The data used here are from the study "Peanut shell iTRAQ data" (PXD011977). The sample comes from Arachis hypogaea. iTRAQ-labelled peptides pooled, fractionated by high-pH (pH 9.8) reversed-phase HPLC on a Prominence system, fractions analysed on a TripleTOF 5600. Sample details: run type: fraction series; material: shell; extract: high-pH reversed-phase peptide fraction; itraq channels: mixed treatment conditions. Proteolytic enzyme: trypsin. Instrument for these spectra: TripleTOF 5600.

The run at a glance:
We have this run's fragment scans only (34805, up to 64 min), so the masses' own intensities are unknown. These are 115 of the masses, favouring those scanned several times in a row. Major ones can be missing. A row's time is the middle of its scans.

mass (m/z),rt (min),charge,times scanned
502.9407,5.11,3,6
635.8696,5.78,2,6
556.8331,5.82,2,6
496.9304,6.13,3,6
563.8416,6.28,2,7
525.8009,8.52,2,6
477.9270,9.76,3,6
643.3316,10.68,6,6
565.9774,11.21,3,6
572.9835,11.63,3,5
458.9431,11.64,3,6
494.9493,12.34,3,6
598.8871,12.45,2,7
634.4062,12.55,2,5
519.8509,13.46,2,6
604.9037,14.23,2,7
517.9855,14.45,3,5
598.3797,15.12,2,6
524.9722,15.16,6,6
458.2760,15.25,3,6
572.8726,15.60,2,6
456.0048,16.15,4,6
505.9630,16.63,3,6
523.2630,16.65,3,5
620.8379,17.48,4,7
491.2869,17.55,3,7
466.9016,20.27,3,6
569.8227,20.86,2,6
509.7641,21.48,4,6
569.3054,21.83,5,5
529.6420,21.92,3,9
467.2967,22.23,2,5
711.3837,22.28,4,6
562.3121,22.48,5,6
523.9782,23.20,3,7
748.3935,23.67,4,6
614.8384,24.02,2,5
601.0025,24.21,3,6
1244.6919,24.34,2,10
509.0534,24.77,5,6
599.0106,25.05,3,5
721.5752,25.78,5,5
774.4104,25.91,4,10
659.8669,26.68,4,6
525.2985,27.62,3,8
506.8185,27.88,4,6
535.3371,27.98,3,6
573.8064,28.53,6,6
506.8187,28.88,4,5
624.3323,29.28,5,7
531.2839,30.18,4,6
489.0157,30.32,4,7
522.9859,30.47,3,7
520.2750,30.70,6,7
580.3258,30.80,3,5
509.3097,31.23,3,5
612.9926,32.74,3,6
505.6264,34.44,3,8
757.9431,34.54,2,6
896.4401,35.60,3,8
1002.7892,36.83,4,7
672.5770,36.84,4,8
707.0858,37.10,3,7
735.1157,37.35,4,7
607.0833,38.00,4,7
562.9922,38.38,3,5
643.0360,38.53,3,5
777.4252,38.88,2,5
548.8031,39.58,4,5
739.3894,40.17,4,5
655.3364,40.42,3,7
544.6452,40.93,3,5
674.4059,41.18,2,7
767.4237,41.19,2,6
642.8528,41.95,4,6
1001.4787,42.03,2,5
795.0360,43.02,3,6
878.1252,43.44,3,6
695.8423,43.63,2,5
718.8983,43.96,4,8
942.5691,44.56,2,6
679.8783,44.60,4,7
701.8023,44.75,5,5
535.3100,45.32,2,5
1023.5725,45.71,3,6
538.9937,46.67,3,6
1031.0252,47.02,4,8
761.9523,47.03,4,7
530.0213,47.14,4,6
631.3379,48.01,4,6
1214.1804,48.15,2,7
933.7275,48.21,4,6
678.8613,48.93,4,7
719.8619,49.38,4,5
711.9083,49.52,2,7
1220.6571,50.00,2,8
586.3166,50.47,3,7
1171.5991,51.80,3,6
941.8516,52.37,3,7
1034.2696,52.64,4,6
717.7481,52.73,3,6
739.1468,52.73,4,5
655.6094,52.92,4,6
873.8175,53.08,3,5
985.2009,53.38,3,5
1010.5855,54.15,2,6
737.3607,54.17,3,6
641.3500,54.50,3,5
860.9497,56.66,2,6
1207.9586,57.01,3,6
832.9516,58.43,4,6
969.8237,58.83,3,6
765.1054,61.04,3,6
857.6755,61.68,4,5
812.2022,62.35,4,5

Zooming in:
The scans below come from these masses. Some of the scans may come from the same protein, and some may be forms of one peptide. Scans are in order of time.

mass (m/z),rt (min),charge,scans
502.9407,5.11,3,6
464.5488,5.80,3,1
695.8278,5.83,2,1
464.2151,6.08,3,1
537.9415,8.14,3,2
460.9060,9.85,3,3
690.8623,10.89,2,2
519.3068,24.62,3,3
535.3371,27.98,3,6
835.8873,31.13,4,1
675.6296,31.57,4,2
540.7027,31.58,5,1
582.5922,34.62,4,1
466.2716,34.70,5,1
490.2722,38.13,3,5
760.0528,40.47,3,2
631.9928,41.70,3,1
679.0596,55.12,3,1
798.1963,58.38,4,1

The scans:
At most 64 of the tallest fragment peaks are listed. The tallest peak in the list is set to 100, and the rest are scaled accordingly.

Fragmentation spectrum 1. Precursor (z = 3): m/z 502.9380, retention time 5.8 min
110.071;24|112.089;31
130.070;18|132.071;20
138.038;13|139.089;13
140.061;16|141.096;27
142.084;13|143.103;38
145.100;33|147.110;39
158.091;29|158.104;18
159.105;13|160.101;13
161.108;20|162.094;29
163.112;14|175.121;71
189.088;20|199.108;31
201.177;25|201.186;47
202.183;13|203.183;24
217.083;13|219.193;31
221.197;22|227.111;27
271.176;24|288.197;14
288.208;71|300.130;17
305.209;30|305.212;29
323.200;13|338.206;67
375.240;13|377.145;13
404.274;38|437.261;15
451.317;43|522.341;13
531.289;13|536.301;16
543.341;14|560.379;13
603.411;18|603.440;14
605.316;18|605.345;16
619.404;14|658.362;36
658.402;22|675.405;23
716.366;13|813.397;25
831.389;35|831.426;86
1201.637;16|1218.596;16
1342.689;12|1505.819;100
Peptide: (itraq8)-VRDPETSELR at M+1 [confident, 98%]
Source protein: Amine oxidase (Ahy_B08g090339, A0A444Y056)
Ions assigned: 175.12 [y1] | 288.21 [y2] | 605.32 [y5] | 831.43 [y7] | 404.27 [b1] | 560.38 [b2] | 675.41 [b3] | 338.21 [b3(2+)] | 1218.60 [b8] | 158.09 [y1-NH3] | 271.18 [y2-NH3] | 716.37 [y6-H2O] | 813.40 [y7-H2O] | 1505.82 [p] | 305.21 [whole tag]

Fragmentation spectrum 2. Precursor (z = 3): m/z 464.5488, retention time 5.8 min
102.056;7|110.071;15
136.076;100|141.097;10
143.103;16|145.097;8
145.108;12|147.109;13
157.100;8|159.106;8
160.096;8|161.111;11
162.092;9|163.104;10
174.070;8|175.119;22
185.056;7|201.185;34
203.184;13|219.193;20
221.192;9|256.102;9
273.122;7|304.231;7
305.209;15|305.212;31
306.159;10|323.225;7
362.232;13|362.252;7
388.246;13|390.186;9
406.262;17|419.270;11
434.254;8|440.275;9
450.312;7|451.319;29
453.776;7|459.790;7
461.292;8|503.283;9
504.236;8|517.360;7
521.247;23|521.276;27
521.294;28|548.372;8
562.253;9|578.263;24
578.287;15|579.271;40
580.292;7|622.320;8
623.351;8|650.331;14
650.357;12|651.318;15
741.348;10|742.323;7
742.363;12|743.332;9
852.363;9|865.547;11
Peptide: (itraq8)-TDEYGNTMR at M+1 [fairly confident, 90%]; alternatively (itraq8)-TDEYGN(deam)TMR [doubtful, 5%]
Source protein: Dehydrin (Ahy_A05g023052, A0A445D2R2)
Ions assigned (best match): 175.12 [y1] | 306.16 [y2] | 521.25 [y4] | 578.26 [y5] | 741.35 [y6] | 406.26 [b1] | 521.29 [b2] | 650.33 [b3] | 390.19 [y3-NH3] | 852.36 [y7-H2O] | 503.28 [b2-H2O] | 102.06 [immonium E] | 136.08 [immonium Y] | 305.21 [whole tag] | 579.27 [y5 iso1]

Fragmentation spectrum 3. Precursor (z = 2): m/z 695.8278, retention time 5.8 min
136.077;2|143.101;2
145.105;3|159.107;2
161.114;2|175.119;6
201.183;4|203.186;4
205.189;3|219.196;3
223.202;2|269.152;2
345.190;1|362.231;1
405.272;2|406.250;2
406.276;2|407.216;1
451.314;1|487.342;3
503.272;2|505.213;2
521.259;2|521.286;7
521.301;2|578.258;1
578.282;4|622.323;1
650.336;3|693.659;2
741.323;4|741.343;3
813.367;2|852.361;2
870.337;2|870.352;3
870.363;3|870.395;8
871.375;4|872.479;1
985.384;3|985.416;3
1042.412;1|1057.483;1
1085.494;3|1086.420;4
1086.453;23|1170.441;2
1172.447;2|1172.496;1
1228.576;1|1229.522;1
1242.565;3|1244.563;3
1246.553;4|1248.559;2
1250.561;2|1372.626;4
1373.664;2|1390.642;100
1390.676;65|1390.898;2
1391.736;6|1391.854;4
Peptide: (itraq8)-TDEYGNTMR [fairly confident, 90%]
Source protein: Dehydrin (Ahy_A05g023052, A0A445D2R2)
Ions assigned: 175.12 [y1] | 407.22 [y3] | 521.26 [y4] | 578.28 [y5] | 741.34 [y6] | 870.36 [y7] | 985.42 [y8] | 521.29 [b2] | 650.34 [b3] | 1085.49 [b7] | 852.36 [y7-H2O] | 503.27 [b2-H2O] | 622.32 [a3] | 1390.68 [p] | 136.08 [immonium Y]

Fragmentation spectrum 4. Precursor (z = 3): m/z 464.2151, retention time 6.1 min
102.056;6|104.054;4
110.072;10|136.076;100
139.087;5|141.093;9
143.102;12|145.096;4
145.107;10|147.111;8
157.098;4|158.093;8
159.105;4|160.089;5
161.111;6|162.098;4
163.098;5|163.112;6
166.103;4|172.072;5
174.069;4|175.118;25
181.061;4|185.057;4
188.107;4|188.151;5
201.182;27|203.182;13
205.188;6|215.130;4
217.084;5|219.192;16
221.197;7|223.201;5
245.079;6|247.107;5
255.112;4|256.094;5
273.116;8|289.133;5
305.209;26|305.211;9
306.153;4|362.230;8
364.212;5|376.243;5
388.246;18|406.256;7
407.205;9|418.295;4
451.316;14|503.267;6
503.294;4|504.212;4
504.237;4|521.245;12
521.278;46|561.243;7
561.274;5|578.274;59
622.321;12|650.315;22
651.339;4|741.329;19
The same neutral mass as scan 3, in a different charge state and at about the same time. Shared peaks include scan 3's b2, y1, y4, y5 and y6.
Peptide: (itraq8)-TDEYGNTMR [confident, 99%]
Source protein: Dehydrin (Ahy_A05g023052, A0A445D2R2)
Ions assigned: 175.12 [y1] | 306.15 [y2] | 407.21 [y3] | 521.25 [y4] | 578.27 [y5] | 741.33 [y6] | 406.26 [b1] | 521.28 [b2] | 650.32 [b3] | 158.09 [y1-NH3] | 289.13 [y2-NH3] | 504.21 [y4-NH3] | 561.24 [y5-NH3] | 503.27 [b2-H2O] | 622.32 [a3] | 273.12 [internal GNT] | 102.06 [immonium E] | 104.05 [immonium M] | 136.08 [immonium Y] | 305.21 [whole tag]

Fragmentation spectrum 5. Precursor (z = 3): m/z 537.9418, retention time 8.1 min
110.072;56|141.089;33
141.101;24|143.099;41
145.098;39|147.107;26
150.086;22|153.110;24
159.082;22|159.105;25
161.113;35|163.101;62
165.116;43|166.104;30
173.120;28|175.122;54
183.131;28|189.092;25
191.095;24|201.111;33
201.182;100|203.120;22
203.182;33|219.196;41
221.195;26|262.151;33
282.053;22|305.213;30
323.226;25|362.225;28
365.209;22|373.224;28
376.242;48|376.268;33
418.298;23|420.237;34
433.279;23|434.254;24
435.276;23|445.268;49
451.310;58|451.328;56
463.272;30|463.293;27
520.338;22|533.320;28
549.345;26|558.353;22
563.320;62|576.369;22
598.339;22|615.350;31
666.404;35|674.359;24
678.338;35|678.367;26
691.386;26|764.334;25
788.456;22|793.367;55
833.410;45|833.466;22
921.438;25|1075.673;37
Peptide: (itraq8)-ASIDQDDSTLSR [confident, 99%]
Source protein: ER membrane protein complex subunit 4 (Ahy_A06g030615, A0A445CWT9)
Ions assigned: 175.12 [y1] | 262.15 [y2] | 563.32 [y5] | 678.34 [y6] | 793.37 [y7] | 921.44 [y8] | 576.37 [b3] | 691.39 [b4] | 445.27 [b2-H2O] | 558.35 [b3-H2O] | 305.21 [whole tag]

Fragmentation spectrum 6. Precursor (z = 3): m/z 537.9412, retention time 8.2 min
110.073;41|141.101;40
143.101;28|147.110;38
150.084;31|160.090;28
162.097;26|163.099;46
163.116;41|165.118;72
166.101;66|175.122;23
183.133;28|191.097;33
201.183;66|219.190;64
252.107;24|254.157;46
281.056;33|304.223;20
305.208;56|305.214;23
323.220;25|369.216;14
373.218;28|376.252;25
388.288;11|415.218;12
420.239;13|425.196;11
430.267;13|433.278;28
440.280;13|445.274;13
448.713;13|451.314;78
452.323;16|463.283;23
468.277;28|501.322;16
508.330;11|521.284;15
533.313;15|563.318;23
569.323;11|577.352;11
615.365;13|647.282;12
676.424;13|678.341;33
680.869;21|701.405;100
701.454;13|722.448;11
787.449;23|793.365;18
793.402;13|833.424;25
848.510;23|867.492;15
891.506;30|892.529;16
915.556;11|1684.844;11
The same precursor as scan 5 and at about the same time. Shared peaks include that scan's y1, y5, y6 and y7.
Peptide: (itraq8)-ASIDQDDSTLSR [fairly confident, 90%]
Source protein: ER membrane protein complex subunit 4 (Ahy_A06g030615, A0A445CWT9)
Ions assigned: 175.12 [y1] | 563.32 [y5] | 678.34 [y6] | 793.37 [y7] | 376.25 [b1] | 463.28 [b2] | 445.27 [b2-H2O] | 305.21 [whole tag]

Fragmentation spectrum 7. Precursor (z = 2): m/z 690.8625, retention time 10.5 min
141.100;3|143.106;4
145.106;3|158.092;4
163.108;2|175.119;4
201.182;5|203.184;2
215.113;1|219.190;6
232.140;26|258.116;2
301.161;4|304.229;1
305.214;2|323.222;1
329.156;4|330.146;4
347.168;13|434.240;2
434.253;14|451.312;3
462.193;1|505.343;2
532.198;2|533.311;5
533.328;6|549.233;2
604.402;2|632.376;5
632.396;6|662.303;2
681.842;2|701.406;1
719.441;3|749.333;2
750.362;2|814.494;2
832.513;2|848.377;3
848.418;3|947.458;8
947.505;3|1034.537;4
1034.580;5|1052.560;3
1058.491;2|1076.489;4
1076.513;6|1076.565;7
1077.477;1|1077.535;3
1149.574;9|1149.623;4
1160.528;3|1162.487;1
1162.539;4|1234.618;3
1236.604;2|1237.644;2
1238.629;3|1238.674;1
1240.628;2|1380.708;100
Peptide: (itraq8)-EVVSISDN(deam)GR [confident, 99%]
Source protein: Amine oxidase (Ahy_B08g090339, A0A444Y056)
Ions assigned: 175.12 [y1] | 232.14 [y2] | 347.17 [y3] | 462.19 [y4] | 549.23 [y5] | 662.30 [y6] | 749.33 [y7] | 848.42 [y8] | 434.25 [b1] | 533.33 [b2] | 632.40 [b3] | 832.51 [b5] | 1034.58 [b7] | 1149.57 [b8] | 158.09 [y1-NH3] | 215.11 [y2-NH3] | 329.16 [y3-H2O] | 330.15 [y3-NH3] | 532.20 [y5-NH3] | 701.41 [b4-H2O] | 814.49 [b5-H2O] | 604.40 [a3] | 305.21 [whole tag]

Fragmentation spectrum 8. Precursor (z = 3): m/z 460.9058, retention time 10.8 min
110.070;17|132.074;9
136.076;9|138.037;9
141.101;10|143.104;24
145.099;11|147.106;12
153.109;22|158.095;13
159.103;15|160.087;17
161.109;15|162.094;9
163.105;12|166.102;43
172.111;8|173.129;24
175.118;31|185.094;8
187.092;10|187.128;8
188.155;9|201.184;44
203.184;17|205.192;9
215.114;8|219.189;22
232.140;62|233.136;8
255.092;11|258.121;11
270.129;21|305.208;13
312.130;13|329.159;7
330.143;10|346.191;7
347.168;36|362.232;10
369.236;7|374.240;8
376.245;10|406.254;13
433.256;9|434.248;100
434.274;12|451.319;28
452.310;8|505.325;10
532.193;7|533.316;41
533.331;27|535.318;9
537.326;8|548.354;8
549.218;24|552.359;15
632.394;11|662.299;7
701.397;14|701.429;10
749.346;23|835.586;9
The same neutral mass as scan 7, in a different charge state and at about the same time. Recurring here: that scan's b1, b2, b3, y1, y2, y3, y6 and y7.
Peptide: (itraq8)-EVVSISDN(deam)GR [confident, 99%]
Source protein: Amine oxidase (Ahy_B08g090339, A0A444Y056)
Ions assigned: 175.12 [y1] | 232.14 [y2] | 347.17 [y3] | 549.22 [y5] | 662.30 [y6] | 749.35 [y7] | 434.25 [b1] | 533.33 [b2] | 632.39 [b3] | 158.10 [y1-NH3] | 215.11 [y2-NH3] | 330.14 [y3-NH3] | 532.19 [y5-NH3] | 406.25 [a1] | 505.33 [a2]

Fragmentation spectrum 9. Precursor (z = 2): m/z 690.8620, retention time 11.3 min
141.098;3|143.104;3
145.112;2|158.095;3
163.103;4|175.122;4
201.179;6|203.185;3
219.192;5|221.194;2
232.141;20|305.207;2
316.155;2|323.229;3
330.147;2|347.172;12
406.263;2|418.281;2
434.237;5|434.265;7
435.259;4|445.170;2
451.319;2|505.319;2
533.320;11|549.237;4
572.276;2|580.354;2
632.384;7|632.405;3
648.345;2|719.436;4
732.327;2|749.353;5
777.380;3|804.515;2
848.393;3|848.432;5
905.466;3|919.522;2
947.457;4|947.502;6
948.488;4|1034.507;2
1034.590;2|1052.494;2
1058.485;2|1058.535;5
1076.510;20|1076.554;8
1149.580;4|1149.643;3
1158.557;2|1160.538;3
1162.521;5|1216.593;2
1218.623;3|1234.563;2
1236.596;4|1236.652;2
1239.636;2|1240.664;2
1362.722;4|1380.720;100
The same precursor as scan 7. The peaks in common include scan 7's b3, b7, b8, y1, y2, y3, y5 and y8.
Peptide: (itraq8)-EVVSISDN(deam)GR [confident, 99%]
Source protein: Amine oxidase (Ahy_B08g090339, A0A444Y056)
Ions assigned: 175.12 [y1] | 232.14 [y2] | 347.17 [y3] | 549.24 [y5] | 749.35 [y7] | 848.43 [y8] | 947.50 [y9] | 434.27 [b1] | 533.32 [b2] | 632.38 [b3] | 719.44 [b4] | 919.52 [b6] | 1034.59 [b7] | 1149.58 [b8] | 158.10 [y1-NH3] | 330.15 [y3-NH3] | 445.17 [y4-NH3] | 732.33 [y7-NH3] | 406.26 [a1] | 505.32 [a2] | 316.16 [internal ISD]

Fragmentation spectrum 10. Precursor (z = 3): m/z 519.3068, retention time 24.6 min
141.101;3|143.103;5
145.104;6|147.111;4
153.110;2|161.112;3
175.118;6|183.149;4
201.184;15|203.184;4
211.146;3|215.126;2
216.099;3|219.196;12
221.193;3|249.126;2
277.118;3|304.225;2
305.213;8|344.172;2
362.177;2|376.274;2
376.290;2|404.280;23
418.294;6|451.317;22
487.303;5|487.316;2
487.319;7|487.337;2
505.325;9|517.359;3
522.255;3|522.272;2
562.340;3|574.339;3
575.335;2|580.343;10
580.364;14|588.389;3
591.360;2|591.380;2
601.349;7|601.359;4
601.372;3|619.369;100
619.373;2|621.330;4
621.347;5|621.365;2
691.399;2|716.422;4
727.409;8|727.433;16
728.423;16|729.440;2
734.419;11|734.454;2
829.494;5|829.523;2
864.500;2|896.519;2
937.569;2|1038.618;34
Peptide: (itraq8)-VTNPLFEK(itraq8) [confident, 99%]
Source protein: RING-type domain-containing protein (Ahy_A03g016481, A0A445E3E9)
Ions assigned: 451.32 [y1] | 580.36 [y2] | 727.43 [y3] | 937.57 [y5] | 404.28 [b1] | 505.33 [b2] | 619.37 [b3] | 716.42 [b4] | 829.49 [b5] | 562.34 [y2-H2O] | 487.32 [b2-H2O] | 601.36 [b3-H2O] | 376.29 [a1] | 591.38 [a3] | 305.21 [whole tag]

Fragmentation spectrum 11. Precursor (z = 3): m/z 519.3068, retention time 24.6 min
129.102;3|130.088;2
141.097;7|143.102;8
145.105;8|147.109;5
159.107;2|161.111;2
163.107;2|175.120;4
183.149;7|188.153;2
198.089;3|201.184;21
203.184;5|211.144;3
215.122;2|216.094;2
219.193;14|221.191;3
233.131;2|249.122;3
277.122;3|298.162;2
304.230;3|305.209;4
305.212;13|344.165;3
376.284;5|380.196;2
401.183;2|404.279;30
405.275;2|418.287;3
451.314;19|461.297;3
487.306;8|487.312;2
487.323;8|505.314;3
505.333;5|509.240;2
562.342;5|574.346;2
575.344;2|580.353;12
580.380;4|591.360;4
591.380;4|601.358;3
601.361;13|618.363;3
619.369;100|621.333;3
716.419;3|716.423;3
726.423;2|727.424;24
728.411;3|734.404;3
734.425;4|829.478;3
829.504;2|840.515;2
The same precursor as scan 10 and at about the same time. Shared peaks include that scan's b1, b2, b3, b4, b5, y1, y2 and y3.
Peptide: (itraq8)-VTNPLFEK(itraq8) [confident, 99%]
Source protein: RING-type domain-containing protein (Ahy_A03g016481, A0A445E3E9)
Ions assigned: 451.31 [y1] | 580.35 [y2] | 727.42 [y3] | 840.52 [y4] | 404.28 [b1] | 505.33 [b2] | 619.37 [b3] | 716.42 [b4] | 829.50 [b5] | 562.34 [y2-H2O] | 487.32 [b2-H2O] | 601.36 [b3-H2O] | 376.28 [a1] | 591.38 [a3] | 183.15 [internal PL-CO] | 211.14 [internal PL] | 305.21 [whole tag]

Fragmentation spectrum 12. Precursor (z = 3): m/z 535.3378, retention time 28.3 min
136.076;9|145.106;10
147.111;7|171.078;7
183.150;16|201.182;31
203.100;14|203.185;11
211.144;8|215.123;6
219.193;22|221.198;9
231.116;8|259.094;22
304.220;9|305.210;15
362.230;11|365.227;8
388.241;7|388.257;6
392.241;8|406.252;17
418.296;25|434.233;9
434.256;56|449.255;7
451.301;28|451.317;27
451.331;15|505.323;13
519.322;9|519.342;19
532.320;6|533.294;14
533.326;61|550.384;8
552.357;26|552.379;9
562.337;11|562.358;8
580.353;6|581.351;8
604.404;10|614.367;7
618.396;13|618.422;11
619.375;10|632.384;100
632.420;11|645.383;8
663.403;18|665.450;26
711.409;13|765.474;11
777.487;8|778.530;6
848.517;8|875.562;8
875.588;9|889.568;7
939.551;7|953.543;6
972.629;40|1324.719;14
Peptide: (itraq8)-EVVPPILTK(itraq8) [confident, 99%]
Source protein: Citrate synthase (Ahy_B08g090967, A0A444Y174)
Ions assigned: 451.32 [y1] | 552.36 [y2] | 665.45 [y3] | 778.53 [y4] | 875.59 [y5] | 972.63 [y6] | 434.26 [b1] | 533.33 [b2] | 632.38 [b3] | 505.32 [a2] | 604.40 [a3] | 305.21 [whole tag]

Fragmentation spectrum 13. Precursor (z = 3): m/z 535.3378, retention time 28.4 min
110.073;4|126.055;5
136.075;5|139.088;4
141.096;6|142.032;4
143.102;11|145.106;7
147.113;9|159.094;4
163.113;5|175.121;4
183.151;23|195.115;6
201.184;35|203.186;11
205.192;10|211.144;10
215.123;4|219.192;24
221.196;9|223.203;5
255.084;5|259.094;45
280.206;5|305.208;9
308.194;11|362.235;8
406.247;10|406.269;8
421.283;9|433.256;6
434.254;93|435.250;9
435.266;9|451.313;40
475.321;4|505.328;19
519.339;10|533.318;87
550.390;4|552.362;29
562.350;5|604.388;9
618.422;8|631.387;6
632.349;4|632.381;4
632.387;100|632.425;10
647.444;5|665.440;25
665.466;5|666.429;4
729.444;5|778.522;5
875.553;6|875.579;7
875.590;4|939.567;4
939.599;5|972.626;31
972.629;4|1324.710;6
Same precursor as scan 12 and at about the same time. The peaks in common include that scan's b2, b3, y1, y2, y3, y4, y5 and y6.
Peptide: (itraq8)-EVVPPILTK(itraq8) [confident, 99%]
Source protein: Citrate synthase (Ahy_B08g090967, A0A444Y174)
Ions assigned: 451.31 [y1] | 552.36 [y2] | 665.44 [y3] | 778.52 [y4] | 875.59 [y5] | 972.63 [y6] | 434.25 [b1] | 533.32 [b2] | 632.39 [b3] | 729.44 [b4] | 939.57 [b6] | 647.44 [y3-H2O] | 505.33 [a2] | 604.39 [a3] | 211.14 [internal PI] | 308.19 [internal PPI] | 305.21 [whole tag]

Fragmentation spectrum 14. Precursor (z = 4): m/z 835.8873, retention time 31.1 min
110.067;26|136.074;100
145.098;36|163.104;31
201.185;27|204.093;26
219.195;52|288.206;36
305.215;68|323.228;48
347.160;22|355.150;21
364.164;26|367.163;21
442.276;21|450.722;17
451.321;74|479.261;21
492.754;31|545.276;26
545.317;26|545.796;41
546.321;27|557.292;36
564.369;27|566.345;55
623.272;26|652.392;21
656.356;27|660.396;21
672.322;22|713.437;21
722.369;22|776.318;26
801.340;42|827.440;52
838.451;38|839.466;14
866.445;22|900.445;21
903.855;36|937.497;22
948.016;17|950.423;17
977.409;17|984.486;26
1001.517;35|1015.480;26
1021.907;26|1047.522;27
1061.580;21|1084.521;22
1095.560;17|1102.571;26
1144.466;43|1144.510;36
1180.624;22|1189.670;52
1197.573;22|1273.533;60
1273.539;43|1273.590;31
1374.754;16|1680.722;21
Peptide: (itraq8)-HDDEVDEEYDEGSFALTEQNFDK(itraq8) [confident, 99%]
Source protein: a variant or close relative of Thioredoxin domain-containing protein (Ahy_B03g066575, A0A445A4A5)
Ions assigned: 451.32 [y1] | 566.35 [y2] | 442.28 [b1] | 557.29 [b2] | 672.32 [b3] | 900.45 [b5] | 450.72 [b5(2+)] | 1015.48 [b6] | 1144.51 [b7] | 1273.54 [b8] | 776.32 [b10(2+)] | 1021.91 [b15(2+)] | 937.50 [y5-H2O] | 903.86 [b13-H2O(2+)] | 977.41 [b14-H2O(2+)] | 136.07 [immonium Y] | 305.22 [whole tag]

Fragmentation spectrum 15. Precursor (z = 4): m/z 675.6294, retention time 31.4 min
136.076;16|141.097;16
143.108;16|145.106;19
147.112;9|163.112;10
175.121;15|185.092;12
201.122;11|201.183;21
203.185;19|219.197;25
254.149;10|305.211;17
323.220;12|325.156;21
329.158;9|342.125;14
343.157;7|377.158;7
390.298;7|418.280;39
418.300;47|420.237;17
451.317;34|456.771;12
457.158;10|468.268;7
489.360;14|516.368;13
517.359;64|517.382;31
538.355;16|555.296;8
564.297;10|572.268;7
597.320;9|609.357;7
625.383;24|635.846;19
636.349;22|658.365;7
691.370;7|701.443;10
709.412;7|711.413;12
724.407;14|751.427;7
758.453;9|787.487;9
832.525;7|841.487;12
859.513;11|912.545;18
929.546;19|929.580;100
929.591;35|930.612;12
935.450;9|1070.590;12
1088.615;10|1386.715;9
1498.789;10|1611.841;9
Peptide: (itraq8)-LVPSGTAASLLDPEDPPQK(itraq8)R [confident, 99%]
Source protein: Amine oxidase (Ahy_B08g090339, A0A444Y056)
Ions assigned: 175.12 [y1] | 832.53 [y4] | 929.58 [y5] | 635.85 [y8(2+)] | 1498.79 [y10] | 418.30 [b1] | 517.36 [b2] | 701.44 [b4] | 758.45 [b5] | 859.51 [b6] | 1088.62 [b9] | 456.77 [y5-NH3(2+)] | 841.49 [b6-H2O] | 912.55 [b7-H2O] | 1070.59 [b9-H2O] | 390.30 [a1] | 489.36 [a2] | 342.13 [internal DPE] | 343.16 [internal PSGT] | 305.21 [whole tag] | 636.35 [y8(2+) iso1]

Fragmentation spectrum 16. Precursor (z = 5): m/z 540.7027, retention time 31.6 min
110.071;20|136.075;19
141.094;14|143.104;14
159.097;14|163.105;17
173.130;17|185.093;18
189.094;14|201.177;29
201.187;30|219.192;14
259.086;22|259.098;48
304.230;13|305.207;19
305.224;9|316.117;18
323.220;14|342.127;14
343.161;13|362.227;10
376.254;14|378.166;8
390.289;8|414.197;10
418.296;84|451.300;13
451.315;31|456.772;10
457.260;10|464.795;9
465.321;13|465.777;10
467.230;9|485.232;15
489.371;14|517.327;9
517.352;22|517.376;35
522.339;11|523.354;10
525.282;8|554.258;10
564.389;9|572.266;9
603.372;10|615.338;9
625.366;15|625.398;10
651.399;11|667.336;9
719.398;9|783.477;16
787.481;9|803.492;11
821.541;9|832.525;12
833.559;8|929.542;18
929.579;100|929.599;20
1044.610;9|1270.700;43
The same neutral mass as scan 15, in a different charge state and at about the same time. The peaks in common include that scan's b1, y4 and y5.
Peptide: (itraq8)-LVPSGTAASLLDPEDPPQK(itraq8)R [fairly confident, 90%]
Source protein: Amine oxidase (Ahy_B08g090339, A0A444Y056)
Ions assigned: 832.53 [y4] | 929.58 [y5] | 1044.61 [y6] | 1270.70 [y8] | 418.30 [b1] | 489.37 [a2] | 342.13 [internal DPE] | 343.16 [internal PSGT] | 414.20 [internal PSGTA] | 485.23 [internal PSGTAA]

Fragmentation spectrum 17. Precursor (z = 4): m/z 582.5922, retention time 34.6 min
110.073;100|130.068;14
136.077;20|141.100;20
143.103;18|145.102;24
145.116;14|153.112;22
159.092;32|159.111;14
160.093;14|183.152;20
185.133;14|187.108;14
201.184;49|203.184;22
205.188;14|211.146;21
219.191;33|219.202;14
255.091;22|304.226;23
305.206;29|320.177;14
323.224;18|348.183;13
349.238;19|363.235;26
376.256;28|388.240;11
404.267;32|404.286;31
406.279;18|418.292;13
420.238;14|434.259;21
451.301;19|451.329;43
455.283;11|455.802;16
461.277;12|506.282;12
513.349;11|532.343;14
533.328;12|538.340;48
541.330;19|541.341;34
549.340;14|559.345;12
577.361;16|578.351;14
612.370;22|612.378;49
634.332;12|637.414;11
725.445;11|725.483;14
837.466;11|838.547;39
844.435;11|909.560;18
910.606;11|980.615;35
Peptide: (itraq8)-VHAILAAHPLFESVSK(itraq8) [confident, 99%]
Source protein: Amine oxidase (Ahy_B08g090339, A0A444Y056)
Ions assigned: 637.41 [y3] | 404.29 [b1] | 541.34 [b2] | 612.38 [b3] | 363.24 [b4(2+)] | 838.55 [b5] | 980.62 [b7] | 559.35 [b8(2+)] | 513.35 [a2] | 110.07 [immonium H]

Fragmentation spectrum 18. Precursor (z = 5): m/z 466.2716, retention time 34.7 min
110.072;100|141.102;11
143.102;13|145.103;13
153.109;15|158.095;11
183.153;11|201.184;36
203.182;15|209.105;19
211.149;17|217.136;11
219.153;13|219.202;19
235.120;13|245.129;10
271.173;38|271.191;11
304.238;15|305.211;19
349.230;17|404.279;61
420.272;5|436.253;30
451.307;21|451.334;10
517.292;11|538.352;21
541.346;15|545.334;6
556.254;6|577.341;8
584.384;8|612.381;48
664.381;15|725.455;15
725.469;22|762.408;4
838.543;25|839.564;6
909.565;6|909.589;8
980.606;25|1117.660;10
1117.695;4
The same neutral mass as scan 17, at another charge and at about the same time. Shared peaks include that scan's b1, b2, b3, b5 and b7.
Peptide: (itraq8)-VHAILAAHPLFESVSK(itraq8) [confident, 99%]
Source protein: Amine oxidase (Ahy_B08g090339, A0A444Y056)
Ions assigned: 538.35 [y2] | 404.28 [b1] | 541.35 [b2] | 271.17 [b2(2+)] | 612.38 [b3] | 725.46 [b4] | 838.54 [b5] | 909.59 [b6] | 980.61 [b7] | 1117.70 [b8] | 584.38 [a3] | 209.11 [internal HA] | 235.12 [internal HP] | 110.07 [immonium H] | 305.21 [whole tag]

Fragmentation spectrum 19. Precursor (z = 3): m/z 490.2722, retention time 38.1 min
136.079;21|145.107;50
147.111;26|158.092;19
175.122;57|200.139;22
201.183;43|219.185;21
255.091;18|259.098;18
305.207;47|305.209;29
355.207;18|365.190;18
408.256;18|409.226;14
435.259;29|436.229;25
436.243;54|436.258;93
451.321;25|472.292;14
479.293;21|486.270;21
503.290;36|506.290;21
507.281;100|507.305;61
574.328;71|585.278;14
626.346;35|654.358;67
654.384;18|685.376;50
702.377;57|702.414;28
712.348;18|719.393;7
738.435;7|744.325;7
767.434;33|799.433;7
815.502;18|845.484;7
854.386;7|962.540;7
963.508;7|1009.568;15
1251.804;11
Peptide: (itraq8)-MAFLQANITR [confident, 99%]
Source protein: Uncharacterized protein (Ahy_B08g094224, A0A444Y8H9)
Ions assigned: 175.12 [y1] | 503.29 [y4] | 574.33 [y5] | 702.38 [y6] | 962.54 [y8] | 436.26 [b1] | 507.28 [b2] | 654.36 [b3] | 767.43 [b4] | 158.09 [y1-NH3] | 486.27 [y4-NH3] | 685.38 [y6-NH3] | 408.26 [a1] | 479.29 [a2] | 305.21 [whole tag]

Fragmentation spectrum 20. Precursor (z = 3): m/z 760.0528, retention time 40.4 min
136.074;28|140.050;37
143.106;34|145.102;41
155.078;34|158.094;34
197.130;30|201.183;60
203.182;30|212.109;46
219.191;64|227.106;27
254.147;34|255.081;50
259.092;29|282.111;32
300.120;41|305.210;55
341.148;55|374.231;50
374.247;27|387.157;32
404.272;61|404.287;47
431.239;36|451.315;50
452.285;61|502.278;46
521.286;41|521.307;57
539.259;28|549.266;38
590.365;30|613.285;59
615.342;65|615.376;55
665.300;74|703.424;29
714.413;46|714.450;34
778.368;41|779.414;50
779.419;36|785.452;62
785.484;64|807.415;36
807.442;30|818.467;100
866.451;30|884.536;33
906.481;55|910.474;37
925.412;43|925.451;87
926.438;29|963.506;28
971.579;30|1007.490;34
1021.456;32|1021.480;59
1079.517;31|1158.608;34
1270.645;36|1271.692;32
Peptide: (itraq8)-VWLDPNEVNEISMANSR [fairly confident, 90%]
Source protein: Ribosomal protein L19 (Ahy_A06g027072, A0A445CMJ7)
Ions assigned: 665.30 [y6] | 1021.48 [y9] | 404.29 [b1] | 590.37 [b2] | 818.47 [b4] | 1158.61 [b7] | 158.09 [y1-NH3]

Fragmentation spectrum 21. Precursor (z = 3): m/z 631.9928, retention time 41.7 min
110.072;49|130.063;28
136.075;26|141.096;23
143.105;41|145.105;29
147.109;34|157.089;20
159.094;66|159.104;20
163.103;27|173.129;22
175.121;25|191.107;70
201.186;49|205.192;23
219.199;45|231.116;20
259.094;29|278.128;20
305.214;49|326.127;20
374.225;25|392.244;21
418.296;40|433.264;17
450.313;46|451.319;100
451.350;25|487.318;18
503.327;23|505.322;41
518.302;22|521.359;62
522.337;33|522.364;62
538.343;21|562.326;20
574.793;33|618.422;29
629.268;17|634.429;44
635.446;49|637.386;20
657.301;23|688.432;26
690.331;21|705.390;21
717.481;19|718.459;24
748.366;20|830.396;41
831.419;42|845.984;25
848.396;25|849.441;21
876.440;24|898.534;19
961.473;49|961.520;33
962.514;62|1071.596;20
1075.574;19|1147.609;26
Peptide: no reliable match

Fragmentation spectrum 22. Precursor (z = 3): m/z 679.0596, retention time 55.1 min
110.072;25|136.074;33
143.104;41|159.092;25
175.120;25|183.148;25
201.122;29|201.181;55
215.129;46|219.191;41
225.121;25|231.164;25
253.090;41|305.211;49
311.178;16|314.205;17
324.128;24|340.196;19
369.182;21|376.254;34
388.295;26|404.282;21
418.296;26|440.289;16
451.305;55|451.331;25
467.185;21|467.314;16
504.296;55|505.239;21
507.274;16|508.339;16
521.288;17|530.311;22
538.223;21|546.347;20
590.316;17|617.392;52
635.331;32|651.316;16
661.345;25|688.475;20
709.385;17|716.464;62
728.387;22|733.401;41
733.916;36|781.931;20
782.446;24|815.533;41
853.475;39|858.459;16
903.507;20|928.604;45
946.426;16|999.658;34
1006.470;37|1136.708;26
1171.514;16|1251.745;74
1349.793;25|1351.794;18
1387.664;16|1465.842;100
Peptide: (itraq8)-AQLVVIAHDVDPIELV [confident, 99%]
Source protein: RING-type domain-containing protein (Ahy_A03g016481, A0A445E3E9)
Ions assigned: 376.25 [b1] | 617.39 [b3] | 716.46 [b4] | 815.53 [b5] | 928.60 [b6] | 999.66 [b7] | 1136.71 [b8] | 1251.75 [b9] | 1465.84 [b11] | 781.93 [b12(2+)] | 440.29 [internal QLVV] | 110.07 [immonium H]

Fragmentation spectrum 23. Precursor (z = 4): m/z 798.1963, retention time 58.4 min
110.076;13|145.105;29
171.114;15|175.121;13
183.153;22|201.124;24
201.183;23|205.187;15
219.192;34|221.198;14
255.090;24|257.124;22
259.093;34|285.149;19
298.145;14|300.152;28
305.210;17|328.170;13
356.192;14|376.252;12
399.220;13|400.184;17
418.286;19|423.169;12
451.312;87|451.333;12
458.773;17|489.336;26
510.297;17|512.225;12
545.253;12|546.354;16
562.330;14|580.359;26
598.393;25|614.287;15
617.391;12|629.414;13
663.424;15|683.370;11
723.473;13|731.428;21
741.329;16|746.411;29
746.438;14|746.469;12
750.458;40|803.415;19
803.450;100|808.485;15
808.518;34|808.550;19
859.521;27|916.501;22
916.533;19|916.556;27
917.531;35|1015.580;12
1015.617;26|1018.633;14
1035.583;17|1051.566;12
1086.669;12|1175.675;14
Peptide: (itraq8)-AIGAEGLVAGQVVDIASEGIADVGLEK(itraq8) [fairly confident, 90%]
Source protein: Geranylgeranyl pyrophosphate synthase (Ahy_B02g060269, A0A445AI44)
Ions assigned: 451.31 [y1] | 580.36 [y2] | 750.46 [y4] | 1035.58 [y7] | 376.25 [b1] | 489.34 [b2] | 546.35 [b3] | 617.39 [b4] | 746.44 [b5] | 803.45 [b6] | 916.53 [b7] | 1015.62 [b8] | 257.12 [internal AGQ] | 300.15 [internal EGL] | 356.19 [internal VAGQ] | 399.22 [internal EGLV] | 305.21 [whole tag]

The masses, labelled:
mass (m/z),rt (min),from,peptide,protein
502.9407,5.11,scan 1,(itraq8)-VRDPETSELR at M+1,Amine oxidase (A0A444Y056)
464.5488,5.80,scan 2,(itraq8)-TDEYGNTMR at M+1,Dehydrin (A0A445D2R2)
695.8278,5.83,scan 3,(itraq8)-TDEYGNTMR,Dehydrin (A0A445D2R2)
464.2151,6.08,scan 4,(itraq8)-TDEYGNTMR,Dehydrin (A0A445D2R2)
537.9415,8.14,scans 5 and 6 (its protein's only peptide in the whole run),(itraq8)-ASIDQDDSTLSR,ER membrane protein complex subunit 4 (A0A445CWT9) (rests on one peptide)
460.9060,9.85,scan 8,(itraq8)-EVVSISDN(deam)GR,Amine oxidase (A0A444Y056)
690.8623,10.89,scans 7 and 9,(itraq8)-EVVSISDN(deam)GR,Amine oxidase (A0A444Y056)
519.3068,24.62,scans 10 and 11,(itraq8)-VTNPLFEK(itraq8),RING-type domain-containing protein (A0A445E3E9)
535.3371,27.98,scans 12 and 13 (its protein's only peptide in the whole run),(itraq8)-EVVPPILTK(itraq8),Citrate synthase (A0A444Y174) (rests on one peptide)
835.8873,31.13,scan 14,(itraq8)-HDDEVDEEYDEGSFALTEQNFDK(itraq8),a variant or close relative of Thioredoxin domain-containing protein (A0A445A4A5)
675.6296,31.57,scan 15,(itraq8)-LVPSGTAASLLDPEDPPQK(itraq8)R,Amine oxidase (A0A444Y056)
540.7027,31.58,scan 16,(itraq8)-LVPSGTAASLLDPEDPPQK(itraq8)R,Amine oxidase (A0A444Y056)
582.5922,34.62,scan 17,(itraq8)-VHAILAAHPLFESVSK(itraq8),Amine oxidase (A0A444Y056)
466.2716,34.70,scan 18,(itraq8)-VHAILAAHPLFESVSK(itraq8),Amine oxidase (A0A444Y056)
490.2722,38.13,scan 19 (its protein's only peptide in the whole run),(itraq8)-MAFLQANITR,Uncharacterized protein (A0A444Y8H9) (rests on one peptide)
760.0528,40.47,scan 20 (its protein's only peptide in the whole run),(itraq8)-VWLDPNEVNEISMANSR,Ribosomal protein L19 (A0A445CMJ7) (rests on one peptide)
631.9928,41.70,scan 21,unknown,-
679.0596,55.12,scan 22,(itraq8)-AQLVVIAHDVDPIELV,RING-type domain-containing protein (A0A445E3E9)
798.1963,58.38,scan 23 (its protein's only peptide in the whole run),(itraq8)-AIGAEGLVAGQVVDIASEGIADVGLEK(itraq8),Geranylgeranyl pyrophosphate synthase (A0A445AI44) (rests on one peptide)

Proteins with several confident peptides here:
- Scans 1, 7, 8, 9, 15, 16, 17 and 18: 4 peptides of Amine oxidase (Ahy_B08g090339, A0A444Y056). These scans cover residues 96-111, 262-271, 342-351 and 609-628 of its 737 residues.
- Scans 10, 11 and 22: 2 peptides of RING-type domain-containing protein (Ahy_A03g016481, A0A445E3E9). These scans cover residues 296-303 and 420-435 of its 535 residues.